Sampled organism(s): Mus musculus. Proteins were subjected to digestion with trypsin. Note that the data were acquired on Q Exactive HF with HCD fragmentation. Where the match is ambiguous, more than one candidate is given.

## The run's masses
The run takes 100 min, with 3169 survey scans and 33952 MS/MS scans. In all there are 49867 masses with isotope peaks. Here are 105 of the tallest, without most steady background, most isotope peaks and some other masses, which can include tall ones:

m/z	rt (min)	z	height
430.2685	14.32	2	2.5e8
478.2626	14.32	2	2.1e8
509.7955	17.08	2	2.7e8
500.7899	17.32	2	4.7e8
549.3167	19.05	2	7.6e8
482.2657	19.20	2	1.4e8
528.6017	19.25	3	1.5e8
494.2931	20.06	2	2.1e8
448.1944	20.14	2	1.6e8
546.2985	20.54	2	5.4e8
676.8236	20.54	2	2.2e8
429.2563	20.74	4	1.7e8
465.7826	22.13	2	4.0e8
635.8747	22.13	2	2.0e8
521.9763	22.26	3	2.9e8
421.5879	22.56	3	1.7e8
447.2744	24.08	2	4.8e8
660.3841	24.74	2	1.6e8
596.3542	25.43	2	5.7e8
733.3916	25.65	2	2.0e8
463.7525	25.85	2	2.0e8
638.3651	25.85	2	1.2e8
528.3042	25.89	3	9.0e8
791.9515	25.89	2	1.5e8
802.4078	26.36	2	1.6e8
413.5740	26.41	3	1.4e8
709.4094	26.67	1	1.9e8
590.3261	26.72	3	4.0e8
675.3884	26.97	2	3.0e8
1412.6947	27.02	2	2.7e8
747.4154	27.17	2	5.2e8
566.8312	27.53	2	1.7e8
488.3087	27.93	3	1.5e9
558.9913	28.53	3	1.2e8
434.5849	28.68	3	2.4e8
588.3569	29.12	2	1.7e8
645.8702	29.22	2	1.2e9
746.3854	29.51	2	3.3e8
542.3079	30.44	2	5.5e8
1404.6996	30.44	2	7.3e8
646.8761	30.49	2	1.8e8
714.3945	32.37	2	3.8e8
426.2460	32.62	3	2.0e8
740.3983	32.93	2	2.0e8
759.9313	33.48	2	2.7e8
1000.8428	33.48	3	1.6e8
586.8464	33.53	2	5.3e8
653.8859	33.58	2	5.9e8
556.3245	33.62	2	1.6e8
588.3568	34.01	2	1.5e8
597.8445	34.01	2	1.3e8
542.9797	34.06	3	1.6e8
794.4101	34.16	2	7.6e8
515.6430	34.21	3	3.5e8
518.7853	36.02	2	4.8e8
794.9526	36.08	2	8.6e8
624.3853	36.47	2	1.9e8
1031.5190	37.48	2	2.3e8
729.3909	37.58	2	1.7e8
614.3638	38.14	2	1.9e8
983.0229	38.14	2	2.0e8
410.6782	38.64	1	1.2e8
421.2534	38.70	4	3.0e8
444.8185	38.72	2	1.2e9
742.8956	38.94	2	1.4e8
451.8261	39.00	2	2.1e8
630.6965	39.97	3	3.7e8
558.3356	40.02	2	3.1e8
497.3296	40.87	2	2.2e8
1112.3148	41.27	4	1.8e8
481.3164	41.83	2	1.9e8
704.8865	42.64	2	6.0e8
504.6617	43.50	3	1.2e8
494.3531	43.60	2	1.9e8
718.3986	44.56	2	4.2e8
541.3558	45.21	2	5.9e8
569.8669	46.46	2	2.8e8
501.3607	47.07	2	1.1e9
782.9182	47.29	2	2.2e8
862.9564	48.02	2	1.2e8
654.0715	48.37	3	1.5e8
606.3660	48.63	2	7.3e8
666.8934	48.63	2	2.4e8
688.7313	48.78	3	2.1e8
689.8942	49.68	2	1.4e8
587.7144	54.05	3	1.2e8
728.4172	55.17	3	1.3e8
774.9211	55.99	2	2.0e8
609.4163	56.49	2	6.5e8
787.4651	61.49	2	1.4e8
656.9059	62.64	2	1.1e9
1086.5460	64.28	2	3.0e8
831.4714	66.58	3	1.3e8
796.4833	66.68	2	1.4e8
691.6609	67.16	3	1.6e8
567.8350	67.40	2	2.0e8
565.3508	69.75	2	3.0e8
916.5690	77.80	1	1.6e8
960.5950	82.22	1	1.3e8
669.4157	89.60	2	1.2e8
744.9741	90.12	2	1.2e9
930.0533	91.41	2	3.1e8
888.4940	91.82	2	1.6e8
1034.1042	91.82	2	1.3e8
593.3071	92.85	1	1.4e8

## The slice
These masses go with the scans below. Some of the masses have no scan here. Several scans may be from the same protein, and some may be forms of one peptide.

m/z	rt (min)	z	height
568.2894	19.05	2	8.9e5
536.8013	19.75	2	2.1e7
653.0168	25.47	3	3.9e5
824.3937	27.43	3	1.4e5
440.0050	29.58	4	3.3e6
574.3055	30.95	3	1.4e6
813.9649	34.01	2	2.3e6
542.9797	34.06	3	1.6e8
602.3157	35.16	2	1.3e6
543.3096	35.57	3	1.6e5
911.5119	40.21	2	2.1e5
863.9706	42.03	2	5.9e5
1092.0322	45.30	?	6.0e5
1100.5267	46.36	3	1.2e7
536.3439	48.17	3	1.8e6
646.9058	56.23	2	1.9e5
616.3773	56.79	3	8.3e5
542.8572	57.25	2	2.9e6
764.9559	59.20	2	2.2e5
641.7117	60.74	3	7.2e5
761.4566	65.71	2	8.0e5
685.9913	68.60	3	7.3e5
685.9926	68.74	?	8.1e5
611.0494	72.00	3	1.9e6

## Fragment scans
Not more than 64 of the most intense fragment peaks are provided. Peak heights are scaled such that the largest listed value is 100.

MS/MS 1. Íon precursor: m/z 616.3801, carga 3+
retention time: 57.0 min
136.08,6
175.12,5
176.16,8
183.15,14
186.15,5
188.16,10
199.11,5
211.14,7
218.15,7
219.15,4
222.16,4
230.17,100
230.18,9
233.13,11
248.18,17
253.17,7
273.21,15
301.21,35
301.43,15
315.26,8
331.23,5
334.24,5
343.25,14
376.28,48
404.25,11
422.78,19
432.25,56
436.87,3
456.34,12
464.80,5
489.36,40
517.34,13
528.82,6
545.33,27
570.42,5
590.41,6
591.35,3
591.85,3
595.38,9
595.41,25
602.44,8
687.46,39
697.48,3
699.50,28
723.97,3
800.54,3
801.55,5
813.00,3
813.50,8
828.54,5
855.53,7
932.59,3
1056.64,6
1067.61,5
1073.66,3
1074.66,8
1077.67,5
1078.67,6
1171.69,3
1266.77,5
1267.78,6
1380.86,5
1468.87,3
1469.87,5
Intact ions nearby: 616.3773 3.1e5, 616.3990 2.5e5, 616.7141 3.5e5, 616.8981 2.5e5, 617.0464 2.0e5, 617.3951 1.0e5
Annotation:
* 136.08 = immonium Y
* 230.17 = cleaved tag
* 315.26 = a1
* 343.25 = b1
* 376.28 = y1
* 456.34 = b2
* 489.36 = y2
* 595.41 = b3-NH3
* 602.44 = y3
* 699.50 = y4
* 828.54 = y5
* 855.53 = b5-NH3
* 1171.69 = y8-CH4SO
Putative peptide: [+229.1629]-LIRPYM[+15.9949]EPILK[+229.1629]
Match confidence: 0.99
Source protein: Serine/threonine-protein kinase mTOR (Mtor, Q9JLN9)

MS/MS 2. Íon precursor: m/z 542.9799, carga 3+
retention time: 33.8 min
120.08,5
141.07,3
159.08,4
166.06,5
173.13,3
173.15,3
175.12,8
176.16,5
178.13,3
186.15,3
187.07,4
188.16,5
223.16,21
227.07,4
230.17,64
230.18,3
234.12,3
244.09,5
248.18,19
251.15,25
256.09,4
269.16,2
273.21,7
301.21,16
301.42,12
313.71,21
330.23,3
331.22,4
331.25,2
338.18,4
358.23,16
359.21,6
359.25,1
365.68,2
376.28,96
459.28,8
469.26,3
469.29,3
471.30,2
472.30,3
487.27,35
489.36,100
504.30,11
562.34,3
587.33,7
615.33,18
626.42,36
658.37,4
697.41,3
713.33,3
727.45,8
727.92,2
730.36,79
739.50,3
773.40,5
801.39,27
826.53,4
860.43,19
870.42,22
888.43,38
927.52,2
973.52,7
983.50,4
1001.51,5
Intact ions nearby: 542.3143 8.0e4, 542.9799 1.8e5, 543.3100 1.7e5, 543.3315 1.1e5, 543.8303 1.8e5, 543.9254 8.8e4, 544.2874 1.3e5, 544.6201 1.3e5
Annotation:
* 141.07 = int. AS-H2O
* 159.08 = int. AS
* 187.07 = int. GE
* 223.16 = int. IH-CO
* 230.17 = cleaved tag
* 244.09 = int. QD
* 251.15 = int. IH
* 273.21 = a1
* 301.21 = b1
* 313.71 = y3++
* 330.23 = a2
* 338.18 = int. SIH
* 358.23 = b2
* 359.25 = y1-NH3
* 376.28 = y1
* 459.28 = a3
* 469.26 = b3-H2O
* 487.27 = b3
* 489.36 = y2
* 587.33 = a4
* 615.33 = b4
* 626.42 = y3
* 713.33 = b5-NH3
* 730.36 = b5
* 739.50 = y4
* 773.40 = a6
* 801.39 = b6
* 826.53 = y5
* 860.43 = a7
* 870.42 = b7-H2O
* 888.43 = b7
* 973.52 = a8
* 983.50 = b8-H2O
* 1001.51 = b8
Putative peptide: [+229.1629]-AGEQDASIHLK[+229.1629]
Match confidence: 0.99
Source protein: Neural cell adhesion molecule 1 (Ncam1, P13595)

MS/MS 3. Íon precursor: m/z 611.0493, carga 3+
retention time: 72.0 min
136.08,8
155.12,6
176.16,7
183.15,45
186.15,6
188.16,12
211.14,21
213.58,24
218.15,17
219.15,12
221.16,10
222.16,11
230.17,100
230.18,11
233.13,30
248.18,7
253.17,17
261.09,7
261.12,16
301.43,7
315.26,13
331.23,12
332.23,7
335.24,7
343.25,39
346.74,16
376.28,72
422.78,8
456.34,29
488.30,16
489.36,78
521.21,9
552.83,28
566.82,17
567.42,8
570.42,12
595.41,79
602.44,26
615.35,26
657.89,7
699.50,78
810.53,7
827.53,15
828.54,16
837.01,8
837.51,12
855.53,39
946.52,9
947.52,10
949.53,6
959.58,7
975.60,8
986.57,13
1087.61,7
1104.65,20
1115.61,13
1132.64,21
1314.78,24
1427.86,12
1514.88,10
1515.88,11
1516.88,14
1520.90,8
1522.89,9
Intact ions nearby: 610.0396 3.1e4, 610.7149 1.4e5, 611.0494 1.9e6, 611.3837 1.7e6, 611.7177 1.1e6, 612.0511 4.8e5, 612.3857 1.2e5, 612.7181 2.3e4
Compared with scan 1, this peptide measures about 15.99 Da lighter. The peaks in common include that scan's b1, b2, y1, y2, y3, y4 and y5.
Annotation:
* 136.08 = immonium Y
* 183.15 = int. PI-CO
* 211.14 = int. PI
* 230.17 = cleaved tag
* 233.13 = int. PY-CO
* 261.09 = int. ME
* 261.12 = int. PY
* 315.26 = a1
* 343.25 = b1
* 346.74 = b4-NH3++
* 376.28 = y1
* 456.34 = b2
* 489.36 = y2
* 521.21 = int. PYME
* 552.83 = y7-H2O++
* 566.82 = b7++
* 595.41 = b3-NH3
* 602.44 = y3
* 615.35 = b8++
* 699.50 = y4
* 810.53 = y5-H2O
* 828.54 = y5
* 855.53 = b5-NH3
* 959.58 = y6
* 986.57 = b6-NH3
* 1104.65 = a7
* 1115.61 = b7-NH3
* 1132.64 = b7
Putative peptide: [+229.1629]-LIRPYMEPILK[+229.1629]
Match confidence: 0.99
Source protein: Serine/threonine-protein kinase mTOR (Mtor, Q9JLN9)

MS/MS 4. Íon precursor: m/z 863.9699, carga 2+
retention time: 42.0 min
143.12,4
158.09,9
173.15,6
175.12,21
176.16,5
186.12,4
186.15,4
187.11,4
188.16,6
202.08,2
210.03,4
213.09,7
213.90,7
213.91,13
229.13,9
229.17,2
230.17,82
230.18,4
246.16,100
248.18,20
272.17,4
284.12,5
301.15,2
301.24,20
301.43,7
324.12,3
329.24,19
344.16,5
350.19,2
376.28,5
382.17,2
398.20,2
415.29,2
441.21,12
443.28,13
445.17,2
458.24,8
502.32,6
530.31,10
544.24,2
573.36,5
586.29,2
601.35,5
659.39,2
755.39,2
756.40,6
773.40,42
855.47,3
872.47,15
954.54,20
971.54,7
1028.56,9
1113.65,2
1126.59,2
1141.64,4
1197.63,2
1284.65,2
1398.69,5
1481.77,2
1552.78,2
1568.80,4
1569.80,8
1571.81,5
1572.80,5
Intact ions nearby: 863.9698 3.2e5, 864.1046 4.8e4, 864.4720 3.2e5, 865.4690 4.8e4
Annotation:
* 158.09 = y1-NH3
* 175.12 = y1
* 202.08 = int. NS
* 213.09 = int. PD
* 229.13 = y2-NH3
* 230.17 = cleaved tag
* 246.16 = y2
* 284.12 = int. PDA
* 301.24 = a1
* 329.24 = b1
* 344.16 = y3-NH3
* 415.29 = a2
* 441.21 = y4-NH3
* 443.28 = b2
* 458.24 = y4
* 502.32 = a3
* 530.31 = b3
* 573.36 = a4
* 586.29 = y5
* 601.35 = b4
* 755.39 = b6-H2O
* 756.40 = y7
* 773.40 = b6
* 855.47 = y8
* 872.47 = b7
* 954.54 = y9
* 971.54 = b8
* 1028.56 = b9
* 1113.65 = a10
* 1126.59 = y11
* 1141.64 = b10
* 1197.63 = y12
* 1284.65 = y13
* 1398.69 = y14
* 1481.77 = b13
Putative peptide: [+229.1629]-VNSAGDVVGLQPDAR
Match confidence: 0.99
Source protein: Rap guanine nucleotide exchange factor 3 (Rapgef3, Q8VCC8)

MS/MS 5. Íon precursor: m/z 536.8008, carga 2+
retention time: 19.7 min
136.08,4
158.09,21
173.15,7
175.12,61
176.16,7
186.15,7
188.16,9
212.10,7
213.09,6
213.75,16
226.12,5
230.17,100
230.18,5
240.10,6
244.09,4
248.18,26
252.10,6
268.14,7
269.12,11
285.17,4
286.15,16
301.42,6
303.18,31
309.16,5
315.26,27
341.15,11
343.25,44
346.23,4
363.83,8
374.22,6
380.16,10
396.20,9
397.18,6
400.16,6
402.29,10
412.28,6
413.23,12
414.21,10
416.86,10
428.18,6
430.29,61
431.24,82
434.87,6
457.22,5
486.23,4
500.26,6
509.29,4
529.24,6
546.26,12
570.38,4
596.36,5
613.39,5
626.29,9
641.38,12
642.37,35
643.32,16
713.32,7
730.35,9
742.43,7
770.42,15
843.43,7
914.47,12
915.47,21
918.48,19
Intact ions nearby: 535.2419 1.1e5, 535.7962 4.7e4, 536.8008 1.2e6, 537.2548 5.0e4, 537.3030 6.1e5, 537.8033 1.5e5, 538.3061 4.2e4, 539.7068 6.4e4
Annotation:
* 158.09 = y1-NH3
* 175.12 = y1
* 213.09 = int. PN[+0.9840]
* 230.17 = cleaved tag
* 244.09 = int. N[+0.9840]Q
* 285.17 = y2-H2O
* 286.15 = y2-NH3
* 303.18 = y2
* 315.26 = a1
* 341.15 = int. PN[+0.9840]Q
* 343.25 = b1
* 402.29 = a2
* 412.28 = b2-H2O
* 413.23 = y3-H2O
* 414.21 = y3-NH3
* 428.18 = int. SPN[+0.9840]Q
* 430.29 = b2
* 431.24 = y3
* 529.24 = y4-NH3
* 546.26 = y4
* 626.29 = y5-NH3
* 642.37 = b4
* 643.32 = y5
* 713.32 = y6-NH3
* 730.35 = y6
* 742.43 = a5
* 770.42 = b5
Putative peptide: [+229.1629]-LSPN[+0.9840]QQR
Match confidence: 0.98
Source protein: Neural cell adhesion molecule 1 (Ncam1, P13595)

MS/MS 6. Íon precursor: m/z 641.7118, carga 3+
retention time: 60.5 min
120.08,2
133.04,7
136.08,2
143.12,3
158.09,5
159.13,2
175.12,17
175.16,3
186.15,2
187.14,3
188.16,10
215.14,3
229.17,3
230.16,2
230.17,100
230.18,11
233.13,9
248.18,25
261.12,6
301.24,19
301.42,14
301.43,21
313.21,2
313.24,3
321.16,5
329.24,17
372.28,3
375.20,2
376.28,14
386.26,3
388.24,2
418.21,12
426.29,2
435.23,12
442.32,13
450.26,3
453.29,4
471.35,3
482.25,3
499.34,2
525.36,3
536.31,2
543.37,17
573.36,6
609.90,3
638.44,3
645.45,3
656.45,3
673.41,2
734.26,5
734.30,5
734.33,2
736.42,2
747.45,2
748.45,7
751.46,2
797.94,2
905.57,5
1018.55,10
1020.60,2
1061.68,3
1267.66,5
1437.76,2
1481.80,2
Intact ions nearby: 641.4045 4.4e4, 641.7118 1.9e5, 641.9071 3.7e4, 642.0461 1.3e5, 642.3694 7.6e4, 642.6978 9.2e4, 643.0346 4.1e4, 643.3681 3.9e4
Annotation:
* 133.04 = immonium C(cam)
* 136.08 = immonium Y
* 158.09 = y1-NH3
* 175.12 = y1
* 230.17 = cleaved tag
* 301.24 = a1
* 321.16 = y2-NH3
* 329.24 = b1
* 388.24 = y4-NH3++
* 418.21 = y3-NH3
* 435.23 = y3
* 442.32 = b2
* 453.29 = y5++
* 525.36 = b3-H2O
* 543.37 = b3
* 638.44 = b4-H2O
* 656.45 = b4
* 673.41 = int. SDLK[+229.1629]
* 797.94 = y11++
* 905.57 = y5
* 1018.55 = b7
* 1020.60 = y6
* 1267.66 = y8
* 1481.80 = y10
Putative peptide: [+229.1629]-VLTLC[+57.0215]SDLK[+229.1629]PYR
Match confidence: 0.99
Source protein: CD109 antigen (Cd109, Q8R422)

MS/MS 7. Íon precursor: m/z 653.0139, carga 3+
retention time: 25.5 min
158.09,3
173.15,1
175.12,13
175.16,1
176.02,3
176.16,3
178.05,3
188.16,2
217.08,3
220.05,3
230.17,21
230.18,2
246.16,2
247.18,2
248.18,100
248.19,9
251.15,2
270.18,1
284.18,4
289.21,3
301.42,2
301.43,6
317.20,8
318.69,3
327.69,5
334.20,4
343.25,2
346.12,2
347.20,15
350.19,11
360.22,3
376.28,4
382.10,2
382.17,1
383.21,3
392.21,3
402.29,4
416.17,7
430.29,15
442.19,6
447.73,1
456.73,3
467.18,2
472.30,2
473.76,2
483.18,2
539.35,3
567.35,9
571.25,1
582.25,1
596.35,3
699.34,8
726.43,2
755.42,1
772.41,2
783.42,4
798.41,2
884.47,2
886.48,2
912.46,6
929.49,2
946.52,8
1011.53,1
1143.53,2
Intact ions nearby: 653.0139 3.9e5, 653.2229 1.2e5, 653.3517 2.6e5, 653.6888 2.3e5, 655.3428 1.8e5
Annotation:
* 158.09 = y1-NH3
* 175.12 = y1
* 230.17 = cleaved tag
* 246.16 = y2
* 284.18 = b3++
* 289.21 = a1
* 317.20 = b1
* 318.69 = b4-H2O++
* 327.69 = b4++
* 346.12 = int. SEE
* 383.21 = b5-H2O++
* 392.21 = b5++
* 402.29 = a2
* 430.29 = b2
* 447.73 = b6-H2O++
* 456.73 = b6++
* 483.18 = int. HSEE
* 539.35 = a3
* 567.35 = b3
* 755.42 = a5
* 783.42 = b5
* 884.47 = a6
* 912.46 = b6
* 1011.53 = b7
Putative peptide: [+229.1629]-SLHSEEVPASDTARAR selected as M+2
Match confidence: 0.99
Source protein: IQ motif and SEC7 domain-containing protein 1 (Iqsec1, Q8R0S2)

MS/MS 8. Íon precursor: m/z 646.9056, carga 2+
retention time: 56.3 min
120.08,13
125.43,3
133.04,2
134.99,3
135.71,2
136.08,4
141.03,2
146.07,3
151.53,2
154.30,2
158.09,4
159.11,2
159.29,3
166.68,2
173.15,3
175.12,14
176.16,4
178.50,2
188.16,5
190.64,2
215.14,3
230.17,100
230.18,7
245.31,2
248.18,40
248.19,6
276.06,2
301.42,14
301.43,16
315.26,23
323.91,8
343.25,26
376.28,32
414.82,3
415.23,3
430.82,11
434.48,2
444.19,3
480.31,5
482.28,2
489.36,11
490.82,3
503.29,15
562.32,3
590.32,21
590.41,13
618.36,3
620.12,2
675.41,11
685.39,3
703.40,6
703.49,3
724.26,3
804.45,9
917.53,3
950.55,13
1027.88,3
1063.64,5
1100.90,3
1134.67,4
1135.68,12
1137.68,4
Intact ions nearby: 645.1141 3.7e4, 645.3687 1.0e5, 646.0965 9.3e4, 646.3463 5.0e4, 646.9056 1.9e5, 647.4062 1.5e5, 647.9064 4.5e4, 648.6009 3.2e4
Annotation:
* 133.04 = immonium C(cam)
* 230.17 = cleaved tag
* 315.26 = a1
* 343.25 = b1
* 376.28 = y1
* 489.36 = y2
* 503.29 = b2
* 562.32 = a3
* 590.32 = b3
* 590.41 = y3
* 675.41 = a4
* 685.39 = b4-H2O
* 703.40 = b4
* 703.49 = y4
* 804.45 = b5
* 917.53 = b6
* 950.55 = y6
Putative peptide: [+229.1629]-LC[+57.0215]SLTLK[+229.1629]
Match confidence: 0.99
Source protein: Phosphofurin acidic cluster sorting protein 2 (Pacs2, Q3V3Q7)

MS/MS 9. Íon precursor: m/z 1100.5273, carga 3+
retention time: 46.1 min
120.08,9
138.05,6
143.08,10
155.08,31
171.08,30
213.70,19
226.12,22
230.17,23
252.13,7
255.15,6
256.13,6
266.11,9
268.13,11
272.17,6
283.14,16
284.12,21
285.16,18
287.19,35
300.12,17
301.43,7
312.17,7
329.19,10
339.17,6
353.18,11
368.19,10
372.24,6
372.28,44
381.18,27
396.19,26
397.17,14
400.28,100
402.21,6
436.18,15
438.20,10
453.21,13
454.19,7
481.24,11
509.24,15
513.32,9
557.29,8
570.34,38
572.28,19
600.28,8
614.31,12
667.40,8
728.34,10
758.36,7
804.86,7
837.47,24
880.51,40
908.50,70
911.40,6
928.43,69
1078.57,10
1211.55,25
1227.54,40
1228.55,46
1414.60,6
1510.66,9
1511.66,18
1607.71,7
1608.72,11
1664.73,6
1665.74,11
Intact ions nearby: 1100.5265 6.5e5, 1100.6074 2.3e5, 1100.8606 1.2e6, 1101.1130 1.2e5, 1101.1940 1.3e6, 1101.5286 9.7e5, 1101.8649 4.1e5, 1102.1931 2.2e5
Annotation: no assignments
Putative peptide: unassigned

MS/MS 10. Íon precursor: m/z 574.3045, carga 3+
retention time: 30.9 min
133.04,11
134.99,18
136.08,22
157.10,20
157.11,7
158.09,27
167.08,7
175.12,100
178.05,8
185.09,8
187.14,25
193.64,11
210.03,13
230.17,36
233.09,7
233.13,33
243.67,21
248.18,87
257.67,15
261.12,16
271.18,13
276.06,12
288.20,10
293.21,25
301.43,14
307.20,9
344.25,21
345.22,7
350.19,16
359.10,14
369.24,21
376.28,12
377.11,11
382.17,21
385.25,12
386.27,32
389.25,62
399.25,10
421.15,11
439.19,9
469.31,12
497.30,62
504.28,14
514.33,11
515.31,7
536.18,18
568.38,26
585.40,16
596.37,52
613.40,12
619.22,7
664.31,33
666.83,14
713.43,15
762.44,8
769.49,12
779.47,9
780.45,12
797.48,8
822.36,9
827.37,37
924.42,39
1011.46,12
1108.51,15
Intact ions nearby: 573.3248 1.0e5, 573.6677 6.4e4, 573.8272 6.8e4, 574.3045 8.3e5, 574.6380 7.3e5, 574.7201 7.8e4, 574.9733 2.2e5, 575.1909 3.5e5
Annotation:
* 133.04 = immonium C(cam)
* 136.08 = immonium Y
* 157.10 = int. PS-CO
* 157.11 = y1-H2O
* 158.09 = y1-NH3
* 167.08 = int. PS-H2O
* 175.12 = y1
* 185.09 = int. PS
* 193.64 = b1++
* 230.17 = cleaved tag
* 233.13 = int. PY-CO
* 257.67 = b2++
* 261.12 = int. PY
* 271.18 = y2-NH3
* 276.06 = int. C[+57.0215]D
* 288.20 = y2
* 307.20 = b3++
* 359.10 = int. C[+57.0215]DT-H2O
* 377.11 = int. C[+57.0215]DT
* 386.27 = b1
* 389.25 = y3
* 399.25 = b5++
* 421.15 = int. PYC[+57.0215]
* 497.30 = b2-NH3
* 504.28 = y4
* 514.33 = b2
* 536.18 = int. PYC[+57.0215]D
* 585.40 = a3
* 596.37 = b3-NH3
* 613.40 = b3
* 664.31 = y5
* 666.83 = b9++
* 769.49 = a5
* 779.47 = b5-H2O
* 780.45 = b5-NH3
* 797.48 = b5
* 827.37 = y6
* 924.42 = y7
* 1011.46 = y8
* 1108.51 = y9
Putative peptide: [+229.1629]-RQVPSPYC[+57.0215]DTLR
Match confidence: 0.99
Source protein: Leishmanolysin-like peptidase (Lmln, Q8BMN4)

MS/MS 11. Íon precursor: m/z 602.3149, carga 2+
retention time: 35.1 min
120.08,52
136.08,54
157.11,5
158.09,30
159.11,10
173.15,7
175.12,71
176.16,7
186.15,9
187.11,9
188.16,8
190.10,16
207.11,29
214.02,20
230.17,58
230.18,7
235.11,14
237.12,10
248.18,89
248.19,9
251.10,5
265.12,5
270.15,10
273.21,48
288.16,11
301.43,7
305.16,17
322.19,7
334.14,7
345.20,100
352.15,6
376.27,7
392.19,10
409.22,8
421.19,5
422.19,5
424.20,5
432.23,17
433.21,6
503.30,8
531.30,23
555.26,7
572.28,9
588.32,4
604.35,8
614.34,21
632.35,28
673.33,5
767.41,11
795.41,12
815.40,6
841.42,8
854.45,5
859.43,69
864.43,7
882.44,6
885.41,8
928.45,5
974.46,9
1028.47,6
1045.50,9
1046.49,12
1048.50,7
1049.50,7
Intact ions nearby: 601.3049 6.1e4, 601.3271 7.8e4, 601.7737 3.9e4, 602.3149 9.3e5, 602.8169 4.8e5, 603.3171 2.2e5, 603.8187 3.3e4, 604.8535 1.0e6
Annotation:
* 120.08 = immonium F
* 136.08 = immonium Y
* 157.11 = y1-H2O
* 158.09 = y1-NH3
* 159.11 = int. SV-CO
* 175.12 = y1
* 187.11 = int. SV
* 207.11 = int. SF-CO
* 230.17 = cleaved tag
* 235.11 = int. SF
* 237.12 = int. TY-CO
* 251.10 = int. YS
* 265.12 = int. TY
* 270.15 = int. SVT-H2O
* 288.16 = int. SVT
* 305.16 = y2-NH3
* 322.19 = y2
* 334.14 = int. TYS-H2O
* 345.20 = b1
* 352.15 = int. TYS
* 392.19 = y3-NH3
* 409.22 = y3
* 432.23 = b2
* 503.30 = a3
* 531.30 = b3
* 555.26 = y4-NH3
* 572.28 = y4
* 604.35 = a4
* 614.34 = b4-H2O
* 632.35 = b4
* 673.33 = y5
* 767.41 = a5
* 795.41 = b5
* 841.42 = y7-H2O
* 854.45 = a6
* 859.43 = y7
* 864.43 = b6-H2O
* 882.44 = b6
Putative peptide: [+229.1629]-N[+0.9840]SVTYSFR
Match confidence: 0.99
Source protein: IQ motif and SEC7 domain-containing protein 1 (Iqsec1, Q8R0S2)

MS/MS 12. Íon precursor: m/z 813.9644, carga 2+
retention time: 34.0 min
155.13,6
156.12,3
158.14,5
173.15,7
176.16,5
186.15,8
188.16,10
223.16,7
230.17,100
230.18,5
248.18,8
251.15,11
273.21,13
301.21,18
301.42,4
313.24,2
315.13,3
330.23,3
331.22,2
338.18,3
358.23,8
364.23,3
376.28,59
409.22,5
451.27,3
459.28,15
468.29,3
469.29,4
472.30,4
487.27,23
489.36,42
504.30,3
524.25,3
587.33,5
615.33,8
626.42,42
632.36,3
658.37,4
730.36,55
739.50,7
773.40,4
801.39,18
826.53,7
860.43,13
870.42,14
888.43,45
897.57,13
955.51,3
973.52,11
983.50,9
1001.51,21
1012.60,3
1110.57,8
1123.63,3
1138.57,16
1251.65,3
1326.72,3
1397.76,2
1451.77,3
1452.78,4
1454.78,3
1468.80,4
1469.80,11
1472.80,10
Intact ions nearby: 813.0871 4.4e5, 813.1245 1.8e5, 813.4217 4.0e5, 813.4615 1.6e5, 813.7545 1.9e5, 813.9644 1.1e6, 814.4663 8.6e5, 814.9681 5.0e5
The same neutral mass as scan 2, in a different charge state and at about the same time. The peaks in common include scan 2's b6, b7, b8, y1, y2, y3, y4 and y5.
Annotation:
* 223.16 = int. IH-CO
* 230.17 = cleaved tag
* 251.15 = int. IH
* 273.21 = a1
* 301.21 = b1
* 315.13 = int. GEQ
* 330.23 = a2
* 338.18 = int. SIH
* 358.23 = b2
* 364.23 = int. IHL
* 376.28 = y1
* 409.22 = int. ASIH
* 451.27 = int. SIHL
* 459.28 = a3
* 487.27 = b3
* 489.36 = y2
* 587.33 = a4
* 615.33 = b4
* 626.42 = y3
* 730.36 = b5
* 739.50 = y4
* 773.40 = a6
* 801.39 = b6
* 826.53 = y5
* 860.43 = a7
* 870.42 = b7-H2O
* 888.43 = b7
* 897.57 = y6
* 973.52 = a8
* 983.50 = b8-H2O
* 1001.51 = b8
* 1012.60 = y7
* 1110.57 = a9
* 1123.63 = y8-NH3
* 1138.57 = b9
* 1251.65 = b10
* 1326.72 = y10
Putative peptide: [+229.1629]-AGEQDASIHLK[+229.1629]
Match confidence: 0.99
Source protein: Neural cell adhesion molecule 1 (Ncam1, P13595)

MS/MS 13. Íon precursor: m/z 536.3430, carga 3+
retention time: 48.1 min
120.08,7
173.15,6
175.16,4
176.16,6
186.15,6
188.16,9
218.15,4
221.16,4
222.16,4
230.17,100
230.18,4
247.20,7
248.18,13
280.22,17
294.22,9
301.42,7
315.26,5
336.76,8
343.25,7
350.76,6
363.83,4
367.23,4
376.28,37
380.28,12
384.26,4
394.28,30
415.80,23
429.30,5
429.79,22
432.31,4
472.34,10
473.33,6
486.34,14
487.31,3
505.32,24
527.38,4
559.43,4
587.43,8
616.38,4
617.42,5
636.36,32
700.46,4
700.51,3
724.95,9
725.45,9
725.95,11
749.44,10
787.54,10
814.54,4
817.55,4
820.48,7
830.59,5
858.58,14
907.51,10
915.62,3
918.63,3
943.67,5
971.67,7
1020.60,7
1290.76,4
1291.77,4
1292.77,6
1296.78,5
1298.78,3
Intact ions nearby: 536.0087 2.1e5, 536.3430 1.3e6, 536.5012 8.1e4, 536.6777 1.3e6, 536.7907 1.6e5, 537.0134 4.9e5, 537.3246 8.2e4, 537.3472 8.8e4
Annotation:
* 230.17 = cleaved tag
* 294.22 = b1++
* 350.76 = b2++
* 376.28 = y1
* 394.28 = b3++
* 429.79 = b4++
* 486.34 = b5++
* 487.31 = y2-H2O
* 505.32 = y2
* 559.43 = a1
* 587.43 = b1
* 616.38 = b7++
* 636.36 = y3
* 700.51 = b2
* 749.44 = y4
* 787.54 = b3
* 820.48 = y5
* 830.59 = a4
* 858.58 = b4
* 907.51 = y6
* 943.67 = a5
* 971.67 = b5
* 1020.60 = y7
Putative peptide: [+229.1629]-K[+229.1629]LSAIMEK[+229.1629]
Match confidence: 0.99
Source protein: Adenylate kinase isoenzyme 1 (Ak1, Q9R0Y5)

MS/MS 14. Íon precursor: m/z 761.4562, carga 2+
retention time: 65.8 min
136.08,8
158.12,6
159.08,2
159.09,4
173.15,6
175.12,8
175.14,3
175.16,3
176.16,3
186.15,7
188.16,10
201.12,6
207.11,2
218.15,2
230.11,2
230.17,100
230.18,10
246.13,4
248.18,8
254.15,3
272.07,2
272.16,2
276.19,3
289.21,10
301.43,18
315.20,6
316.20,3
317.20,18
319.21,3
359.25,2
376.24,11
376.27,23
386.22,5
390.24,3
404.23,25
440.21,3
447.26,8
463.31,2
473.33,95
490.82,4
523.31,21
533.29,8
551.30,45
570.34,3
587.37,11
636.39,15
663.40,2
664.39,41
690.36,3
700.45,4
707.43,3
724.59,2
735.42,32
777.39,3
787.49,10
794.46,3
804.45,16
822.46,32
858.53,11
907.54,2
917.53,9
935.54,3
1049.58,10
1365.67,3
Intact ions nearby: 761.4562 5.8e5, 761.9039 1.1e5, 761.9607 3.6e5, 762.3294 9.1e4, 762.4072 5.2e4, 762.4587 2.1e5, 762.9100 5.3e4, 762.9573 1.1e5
Annotation:
* 159.08 = int. AS
* 201.12 = int. SL
* 230.17 = cleaved tag
* 254.15 = int. LAS-H2O
* 272.16 = int. LAS
* 289.21 = a1
* 317.20 = b1
* 359.25 = y1-NH3
* 376.24 = a2
* 376.27 = y1
* 386.22 = b2-H2O
* 404.23 = b2
* 473.33 = y2
* 523.31 = a3
* 533.29 = b3-H2O
* 551.30 = b3
* 570.34 = y3-NH3
* 587.37 = y3
* 636.39 = a4
* 664.39 = b4
* 700.45 = y4
* 707.43 = a5
* 735.42 = b5
* 787.49 = y5
* 794.46 = a6
* 804.45 = b6-H2O
* 822.46 = b6
* 858.53 = y6
* 907.54 = a7
* 917.53 = b7-H2O
* 935.54 = b7
* 1049.58 = b8
Putative peptide: [+229.1629]-SSFLASLNPK[+229.1629]
Match confidence: 0.99
Source protein: E3 ubiquitin-protein ligase TRIP12 (Trip12, G5E870)

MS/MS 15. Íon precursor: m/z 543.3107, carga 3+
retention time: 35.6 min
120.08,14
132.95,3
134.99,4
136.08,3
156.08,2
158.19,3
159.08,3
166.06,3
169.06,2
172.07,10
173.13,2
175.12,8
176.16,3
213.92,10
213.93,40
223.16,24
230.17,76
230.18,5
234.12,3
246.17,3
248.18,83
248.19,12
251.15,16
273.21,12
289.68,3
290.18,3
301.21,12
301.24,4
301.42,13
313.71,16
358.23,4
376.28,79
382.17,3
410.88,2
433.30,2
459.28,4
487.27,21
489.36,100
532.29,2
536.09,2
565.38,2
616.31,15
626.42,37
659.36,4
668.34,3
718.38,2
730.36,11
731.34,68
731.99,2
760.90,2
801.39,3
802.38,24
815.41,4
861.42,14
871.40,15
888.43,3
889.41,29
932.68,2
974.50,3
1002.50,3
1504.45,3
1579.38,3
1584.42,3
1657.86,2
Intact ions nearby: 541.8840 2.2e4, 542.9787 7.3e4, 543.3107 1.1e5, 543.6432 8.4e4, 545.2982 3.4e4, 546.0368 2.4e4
Against scan 2, this peptide measures about 0.99 Da heavier. The peaks in common include that scan's b1, b2, b3, y1, y2, y3 and y3++. Moved by the same mass: scan 2's b4 to 616.31, b5 to 731.34, b6 to 802.38, b7 to 889.41, b8 to 1002.50.
Annotation:
* 159.08 = int. AS
* 223.16 = int. IH-CO
* 230.17 = cleaved tag
* 251.15 = int. IH
* 273.21 = a1
* 301.21 = b1
* 313.71 = y3++
* 358.23 = b2
* 376.28 = y1
* 459.28 = a3
* 487.27 = b3
* 489.36 = y2
* 616.31 = b4
* 626.42 = y3
* 731.34 = b5
* 802.38 = b6
* 861.42 = a7
* 871.40 = b7-H2O
* 889.41 = b7
* 974.50 = a8
* 1002.50 = b8
Putative peptide: [+229.1629]-AGEQ[+0.9840]DASIHLK[+229.1629]
Match confidence: 0.99
Source protein: Neural cell adhesion molecule 1 (Ncam1, P13595)

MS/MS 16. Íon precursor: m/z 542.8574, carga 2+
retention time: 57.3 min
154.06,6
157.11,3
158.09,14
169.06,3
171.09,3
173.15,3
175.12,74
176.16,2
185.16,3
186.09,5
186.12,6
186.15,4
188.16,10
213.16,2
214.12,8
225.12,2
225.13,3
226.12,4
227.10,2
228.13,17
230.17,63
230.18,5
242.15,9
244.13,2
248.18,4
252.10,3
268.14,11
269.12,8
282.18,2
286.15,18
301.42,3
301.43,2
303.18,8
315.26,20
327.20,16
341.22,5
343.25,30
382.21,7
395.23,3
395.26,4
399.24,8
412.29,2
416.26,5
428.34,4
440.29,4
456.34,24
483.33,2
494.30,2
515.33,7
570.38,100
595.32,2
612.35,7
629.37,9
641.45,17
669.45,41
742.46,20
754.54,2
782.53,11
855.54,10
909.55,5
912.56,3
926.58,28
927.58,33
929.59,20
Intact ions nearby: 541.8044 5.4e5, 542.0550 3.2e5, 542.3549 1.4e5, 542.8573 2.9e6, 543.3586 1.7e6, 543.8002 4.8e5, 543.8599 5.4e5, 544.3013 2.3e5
Annotation:
* 157.11 = y1-H2O
* 158.09 = y1-NH3
* 175.12 = y1
* 185.16 = int. VL-CO
* 186.12 = int. NV-CO
* 213.16 = int. VL
* 214.12 = int. NV
* 228.13 = int. LN
* 230.17 = cleaved tag
* 242.15 = int. LQ
* 286.15 = y2-NH3
* 303.18 = y2
* 315.26 = a1
* 327.20 = int. LNV
* 341.22 = int. VLQ
* 343.25 = b1
* 399.24 = y3-NH3
* 416.26 = y3
* 428.34 = a2
* 440.29 = int. LNVL
* 456.34 = b2
* 515.33 = y4
* 570.38 = b3
* 612.35 = y5-NH3
* 629.37 = y5
* 641.45 = a4
* 669.45 = b4
* 742.46 = y6
* 754.54 = a5
* 782.53 = b5
Putative peptide: [+229.1629]-LLNVLQR
Match confidence: 0.99
Source protein: Carboxyl-terminal PDZ ligand of neuronal nitric oxide synthase protein (Nos1ap, Q9D3A8)

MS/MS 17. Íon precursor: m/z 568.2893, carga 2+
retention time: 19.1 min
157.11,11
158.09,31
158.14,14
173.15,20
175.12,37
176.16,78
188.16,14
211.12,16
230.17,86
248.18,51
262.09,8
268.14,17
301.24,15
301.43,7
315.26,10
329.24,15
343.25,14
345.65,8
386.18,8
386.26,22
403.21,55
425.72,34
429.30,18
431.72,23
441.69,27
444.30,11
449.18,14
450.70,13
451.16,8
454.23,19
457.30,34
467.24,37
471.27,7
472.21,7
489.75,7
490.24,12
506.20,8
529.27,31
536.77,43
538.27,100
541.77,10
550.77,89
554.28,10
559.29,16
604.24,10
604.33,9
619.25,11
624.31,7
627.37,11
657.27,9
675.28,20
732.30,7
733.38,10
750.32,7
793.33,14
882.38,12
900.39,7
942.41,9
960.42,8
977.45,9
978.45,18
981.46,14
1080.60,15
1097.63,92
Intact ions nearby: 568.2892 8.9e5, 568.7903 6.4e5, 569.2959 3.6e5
Annotation:
* 157.11 = y1-H2O
* 158.09 = y1-NH3
* 175.12 = y1
* 230.17 = cleaved tag
* 315.26 = a1
* 343.25 = b1
* 386.18 = y4-NH3
* 403.21 = y4
* 444.30 = b2
* 559.29 = parent-H2O++
* 604.33 = b3
* 733.38 = b4
* 793.33 = y7
Putative peptide: [+229.1629]-LTC[+57.0215]ENGGR
Match confidence: 0.98
Source protein: Low-density lipoprotein receptor-related protein 1B (Lrp1b, Q9JI18)

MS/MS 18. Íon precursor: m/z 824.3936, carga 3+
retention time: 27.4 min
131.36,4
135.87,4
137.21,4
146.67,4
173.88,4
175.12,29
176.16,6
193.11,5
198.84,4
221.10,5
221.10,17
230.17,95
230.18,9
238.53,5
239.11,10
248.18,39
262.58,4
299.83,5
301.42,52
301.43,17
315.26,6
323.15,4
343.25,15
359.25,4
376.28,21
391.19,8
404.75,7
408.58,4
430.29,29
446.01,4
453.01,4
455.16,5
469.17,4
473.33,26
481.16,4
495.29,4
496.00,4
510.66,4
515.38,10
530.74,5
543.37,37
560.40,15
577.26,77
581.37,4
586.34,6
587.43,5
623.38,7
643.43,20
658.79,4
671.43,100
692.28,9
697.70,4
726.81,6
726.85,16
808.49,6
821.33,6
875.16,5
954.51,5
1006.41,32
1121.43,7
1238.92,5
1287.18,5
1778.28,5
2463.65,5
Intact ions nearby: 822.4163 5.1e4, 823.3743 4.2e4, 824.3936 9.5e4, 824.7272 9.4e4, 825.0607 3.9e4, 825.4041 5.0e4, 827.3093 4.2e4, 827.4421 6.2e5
Annotation:
* 175.12 = y1
* 221.10 = int. HT-H2O
* 230.17 = cleaved tag
* 239.11 = int. HT
* 315.26 = a1
* 343.25 = b1
* 391.19 = y3
* 404.75 = b5++
* 430.29 = b2
* 515.38 = a3
* 543.37 = b3
* 577.26 = y5
* 643.43 = a4
* 671.43 = b4
* 692.28 = y6
* 808.49 = b5
* 821.33 = y7
* 1006.41 = y9
* 1121.43 = y10
Putative peptide: [+229.1629]-LSLQHTQQNADGQEDGESER
Match confidence: 0.99
Source protein: Carboxyl-terminal PDZ ligand of neuronal nitric oxide synthase protein (Nos1ap, Q9D3A8)

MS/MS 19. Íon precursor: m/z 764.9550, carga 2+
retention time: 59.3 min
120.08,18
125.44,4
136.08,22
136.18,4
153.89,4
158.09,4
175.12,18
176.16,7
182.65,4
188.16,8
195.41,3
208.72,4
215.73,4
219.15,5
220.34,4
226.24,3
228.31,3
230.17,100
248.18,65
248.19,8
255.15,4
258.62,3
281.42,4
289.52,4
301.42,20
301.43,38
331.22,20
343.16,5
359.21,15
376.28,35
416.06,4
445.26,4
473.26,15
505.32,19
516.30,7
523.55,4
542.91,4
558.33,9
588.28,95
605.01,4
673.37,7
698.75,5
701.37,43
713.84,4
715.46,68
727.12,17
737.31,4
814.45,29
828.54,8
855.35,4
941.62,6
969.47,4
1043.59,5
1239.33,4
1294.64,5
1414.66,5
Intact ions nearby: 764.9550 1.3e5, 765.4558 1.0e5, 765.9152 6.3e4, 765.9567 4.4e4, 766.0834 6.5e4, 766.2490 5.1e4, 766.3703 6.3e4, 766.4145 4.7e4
Annotation:
* 230.17 = cleaved tag
* 331.22 = a1
* 343.16 = int. NDL
* 359.21 = b1
* 376.28 = y1
* 445.26 = a2
* 473.26 = b2
* 505.32 = y2
* 588.28 = b3
* 673.37 = a4
* 701.37 = b4
* 715.46 = y4
* 814.45 = b5
* 828.54 = y5
* 941.62 = y6
Putative peptide: [+229.1629]-ENDLLPLEK[+229.1629]
Match confidence: 0.99
Source protein: Splicing factor, suppressor of white-apricot homolog (Sfswap, Q3USH5)

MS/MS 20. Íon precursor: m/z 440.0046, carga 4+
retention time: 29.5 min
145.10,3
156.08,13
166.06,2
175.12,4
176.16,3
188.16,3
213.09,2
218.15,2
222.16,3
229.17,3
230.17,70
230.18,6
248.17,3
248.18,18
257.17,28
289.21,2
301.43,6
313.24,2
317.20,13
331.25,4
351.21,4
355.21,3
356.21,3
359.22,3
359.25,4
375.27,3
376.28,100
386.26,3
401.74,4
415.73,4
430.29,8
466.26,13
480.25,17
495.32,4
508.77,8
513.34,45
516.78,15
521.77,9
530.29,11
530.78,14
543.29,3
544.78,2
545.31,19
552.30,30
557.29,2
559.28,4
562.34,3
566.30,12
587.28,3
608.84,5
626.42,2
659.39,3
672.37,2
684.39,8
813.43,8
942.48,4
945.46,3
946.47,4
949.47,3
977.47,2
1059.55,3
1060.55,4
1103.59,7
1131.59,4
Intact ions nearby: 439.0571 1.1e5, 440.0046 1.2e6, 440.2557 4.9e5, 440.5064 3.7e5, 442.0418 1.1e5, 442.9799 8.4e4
Annotation:
* 230.17 = cleaved tag
* 257.17 = y2++
* 289.21 = a1
* 317.20 = b1
* 351.21 = b4++
* 359.25 = y1-NH3
* 376.28 = y1
* 415.73 = b5++
* 430.29 = b2
* 480.25 = b6++
* 495.32 = y2-H2O
* 513.34 = y2
* 521.77 = b7-H2O++
* 530.78 = b7++
* 545.31 = b3
* 557.29 = b8-H2O++
* 566.30 = b8++
* 626.42 = y3
* 684.39 = b4-NH3
* 813.43 = b5-NH3
* 942.48 = b6-NH3
* 1060.55 = b7
* 1103.59 = a8
* 1131.59 = b8
Putative peptide: [+229.1629]-SLDREETAIHK[+229.1629]
Match confidence: 0.99
Source protein: Protocadherin 9 (Pcdh9, F8VPK8)

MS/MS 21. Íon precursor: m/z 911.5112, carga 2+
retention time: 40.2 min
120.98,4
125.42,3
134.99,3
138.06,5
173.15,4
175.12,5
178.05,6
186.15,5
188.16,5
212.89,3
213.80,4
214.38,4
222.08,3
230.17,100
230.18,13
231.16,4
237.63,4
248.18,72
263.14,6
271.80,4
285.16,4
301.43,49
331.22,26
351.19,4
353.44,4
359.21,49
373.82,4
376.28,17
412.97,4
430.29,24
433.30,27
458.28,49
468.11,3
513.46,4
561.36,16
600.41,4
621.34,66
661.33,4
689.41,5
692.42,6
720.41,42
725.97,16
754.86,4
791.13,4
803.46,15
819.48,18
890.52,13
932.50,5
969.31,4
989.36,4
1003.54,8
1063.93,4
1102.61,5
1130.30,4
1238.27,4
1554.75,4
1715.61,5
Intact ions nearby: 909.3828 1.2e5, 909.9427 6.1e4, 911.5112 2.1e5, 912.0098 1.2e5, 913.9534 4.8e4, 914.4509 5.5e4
Annotation:
* 230.17 = cleaved tag
* 263.14 = int. VY
* 331.22 = a1
* 359.21 = b1
* 376.28 = y1
* 430.29 = a2
* 433.30 = y2
* 458.28 = b2
* 561.36 = y3
* 621.34 = b3
* 689.41 = y4
* 692.42 = a4
* 720.41 = b4
* 803.46 = y5
* 819.48 = b5
* 890.52 = b6
* 932.50 = y6
* 1003.54 = y7
* 1102.61 = y8
Putative peptide: [+229.1629]-EVYVVAENQQGK[+229.1629]
Match confidence: 0.99
Source protein: Neural cell adhesion molecule 1 (Ncam1, P13595)

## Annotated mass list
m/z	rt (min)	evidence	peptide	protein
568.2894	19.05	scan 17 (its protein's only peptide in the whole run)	[+229.1629]-LTC[+57.0215]ENGGR	Lrp1b (rests on one peptide)
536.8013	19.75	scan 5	[+229.1629]-LSPN[+0.9840]QQR	Ncam1
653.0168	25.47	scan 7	[+229.1629]-SLHSEEVPASDTARAR selected as M+2	Iqsec1
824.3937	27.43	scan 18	[+229.1629]-LSLQHTQQNADGQEDGESER	Nos1ap
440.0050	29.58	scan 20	[+229.1629]-SLDREETAIHK[+229.1629]	Pcdh9
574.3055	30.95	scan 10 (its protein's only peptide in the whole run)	[+229.1629]-RQVPSPYC[+57.0215]DTLR	Lmln (rests on one peptide)
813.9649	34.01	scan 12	[+229.1629]-AGEQDASIHLK[+229.1629]	Ncam1
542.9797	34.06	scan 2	[+229.1629]-AGEQDASIHLK[+229.1629]	Ncam1
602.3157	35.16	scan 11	[+229.1629]-N[+0.9840]SVTYSFR	Iqsec1
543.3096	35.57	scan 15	[+229.1629]-AGEQ[+0.9840]DASIHLK[+229.1629]	Ncam1
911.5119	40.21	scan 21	[+229.1629]-EVYVVAENQQGK[+229.1629]	Ncam1
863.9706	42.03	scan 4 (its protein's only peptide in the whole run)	[+229.1629]-VNSAGDVVGLQPDAR	Rapgef3 (rests on one peptide)
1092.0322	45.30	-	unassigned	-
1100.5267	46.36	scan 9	unassigned	-
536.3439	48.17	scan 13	[+229.1629]-K[+229.1629]LSAIMEK[+229.1629]	Ak1
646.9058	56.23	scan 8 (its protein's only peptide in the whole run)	[+229.1629]-LC[+57.0215]SLTLK[+229.1629]	Pacs2 (rests on one peptide)
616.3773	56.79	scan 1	[+229.1629]-LIRPYM[+15.9949]EPILK[+229.1629]	Mtor
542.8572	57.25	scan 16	[+229.1629]-LLNVLQR	Nos1ap
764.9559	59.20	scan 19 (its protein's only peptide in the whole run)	[+229.1629]-ENDLLPLEK[+229.1629]	Sfswap (rests on one peptide)
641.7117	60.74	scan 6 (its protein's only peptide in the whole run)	[+229.1629]-VLTLC[+57.0215]SDLK[+229.1629]PYR	Cd109 (rests on one peptide)
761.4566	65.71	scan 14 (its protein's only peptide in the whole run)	[+229.1629]-SSFLASLNPK[+229.1629]	Trip12 (rests on one peptide)
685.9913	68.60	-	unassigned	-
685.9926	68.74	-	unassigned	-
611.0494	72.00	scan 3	[+229.1629]-LIRPYMEPILK[+229.1629]	Mtor

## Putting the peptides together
- Scans 2, 5, 12, 15 and 21: 3 peptides of Neural cell adhesion molecule 1 (Ncam1, P13595). These scans cover residues 62-68, 294-304 and 671-682 of its 1115 residues.
- Scans 7 and 11: 2 peptides of IQ motif and SEC7 domain-containing protein 1 (Iqsec1, Q8R0S2). These scans cover residues 260-275 and 794-801 of its 961 residues.
- Scans 16 and 18: 2 peptides of Carboxyl-terminal PDZ ligand of neuronal nitric oxide synthase protein (Nos1ap, Q9D3A8). These scans cover residues 166-185 and 484-490 of its 503 residues.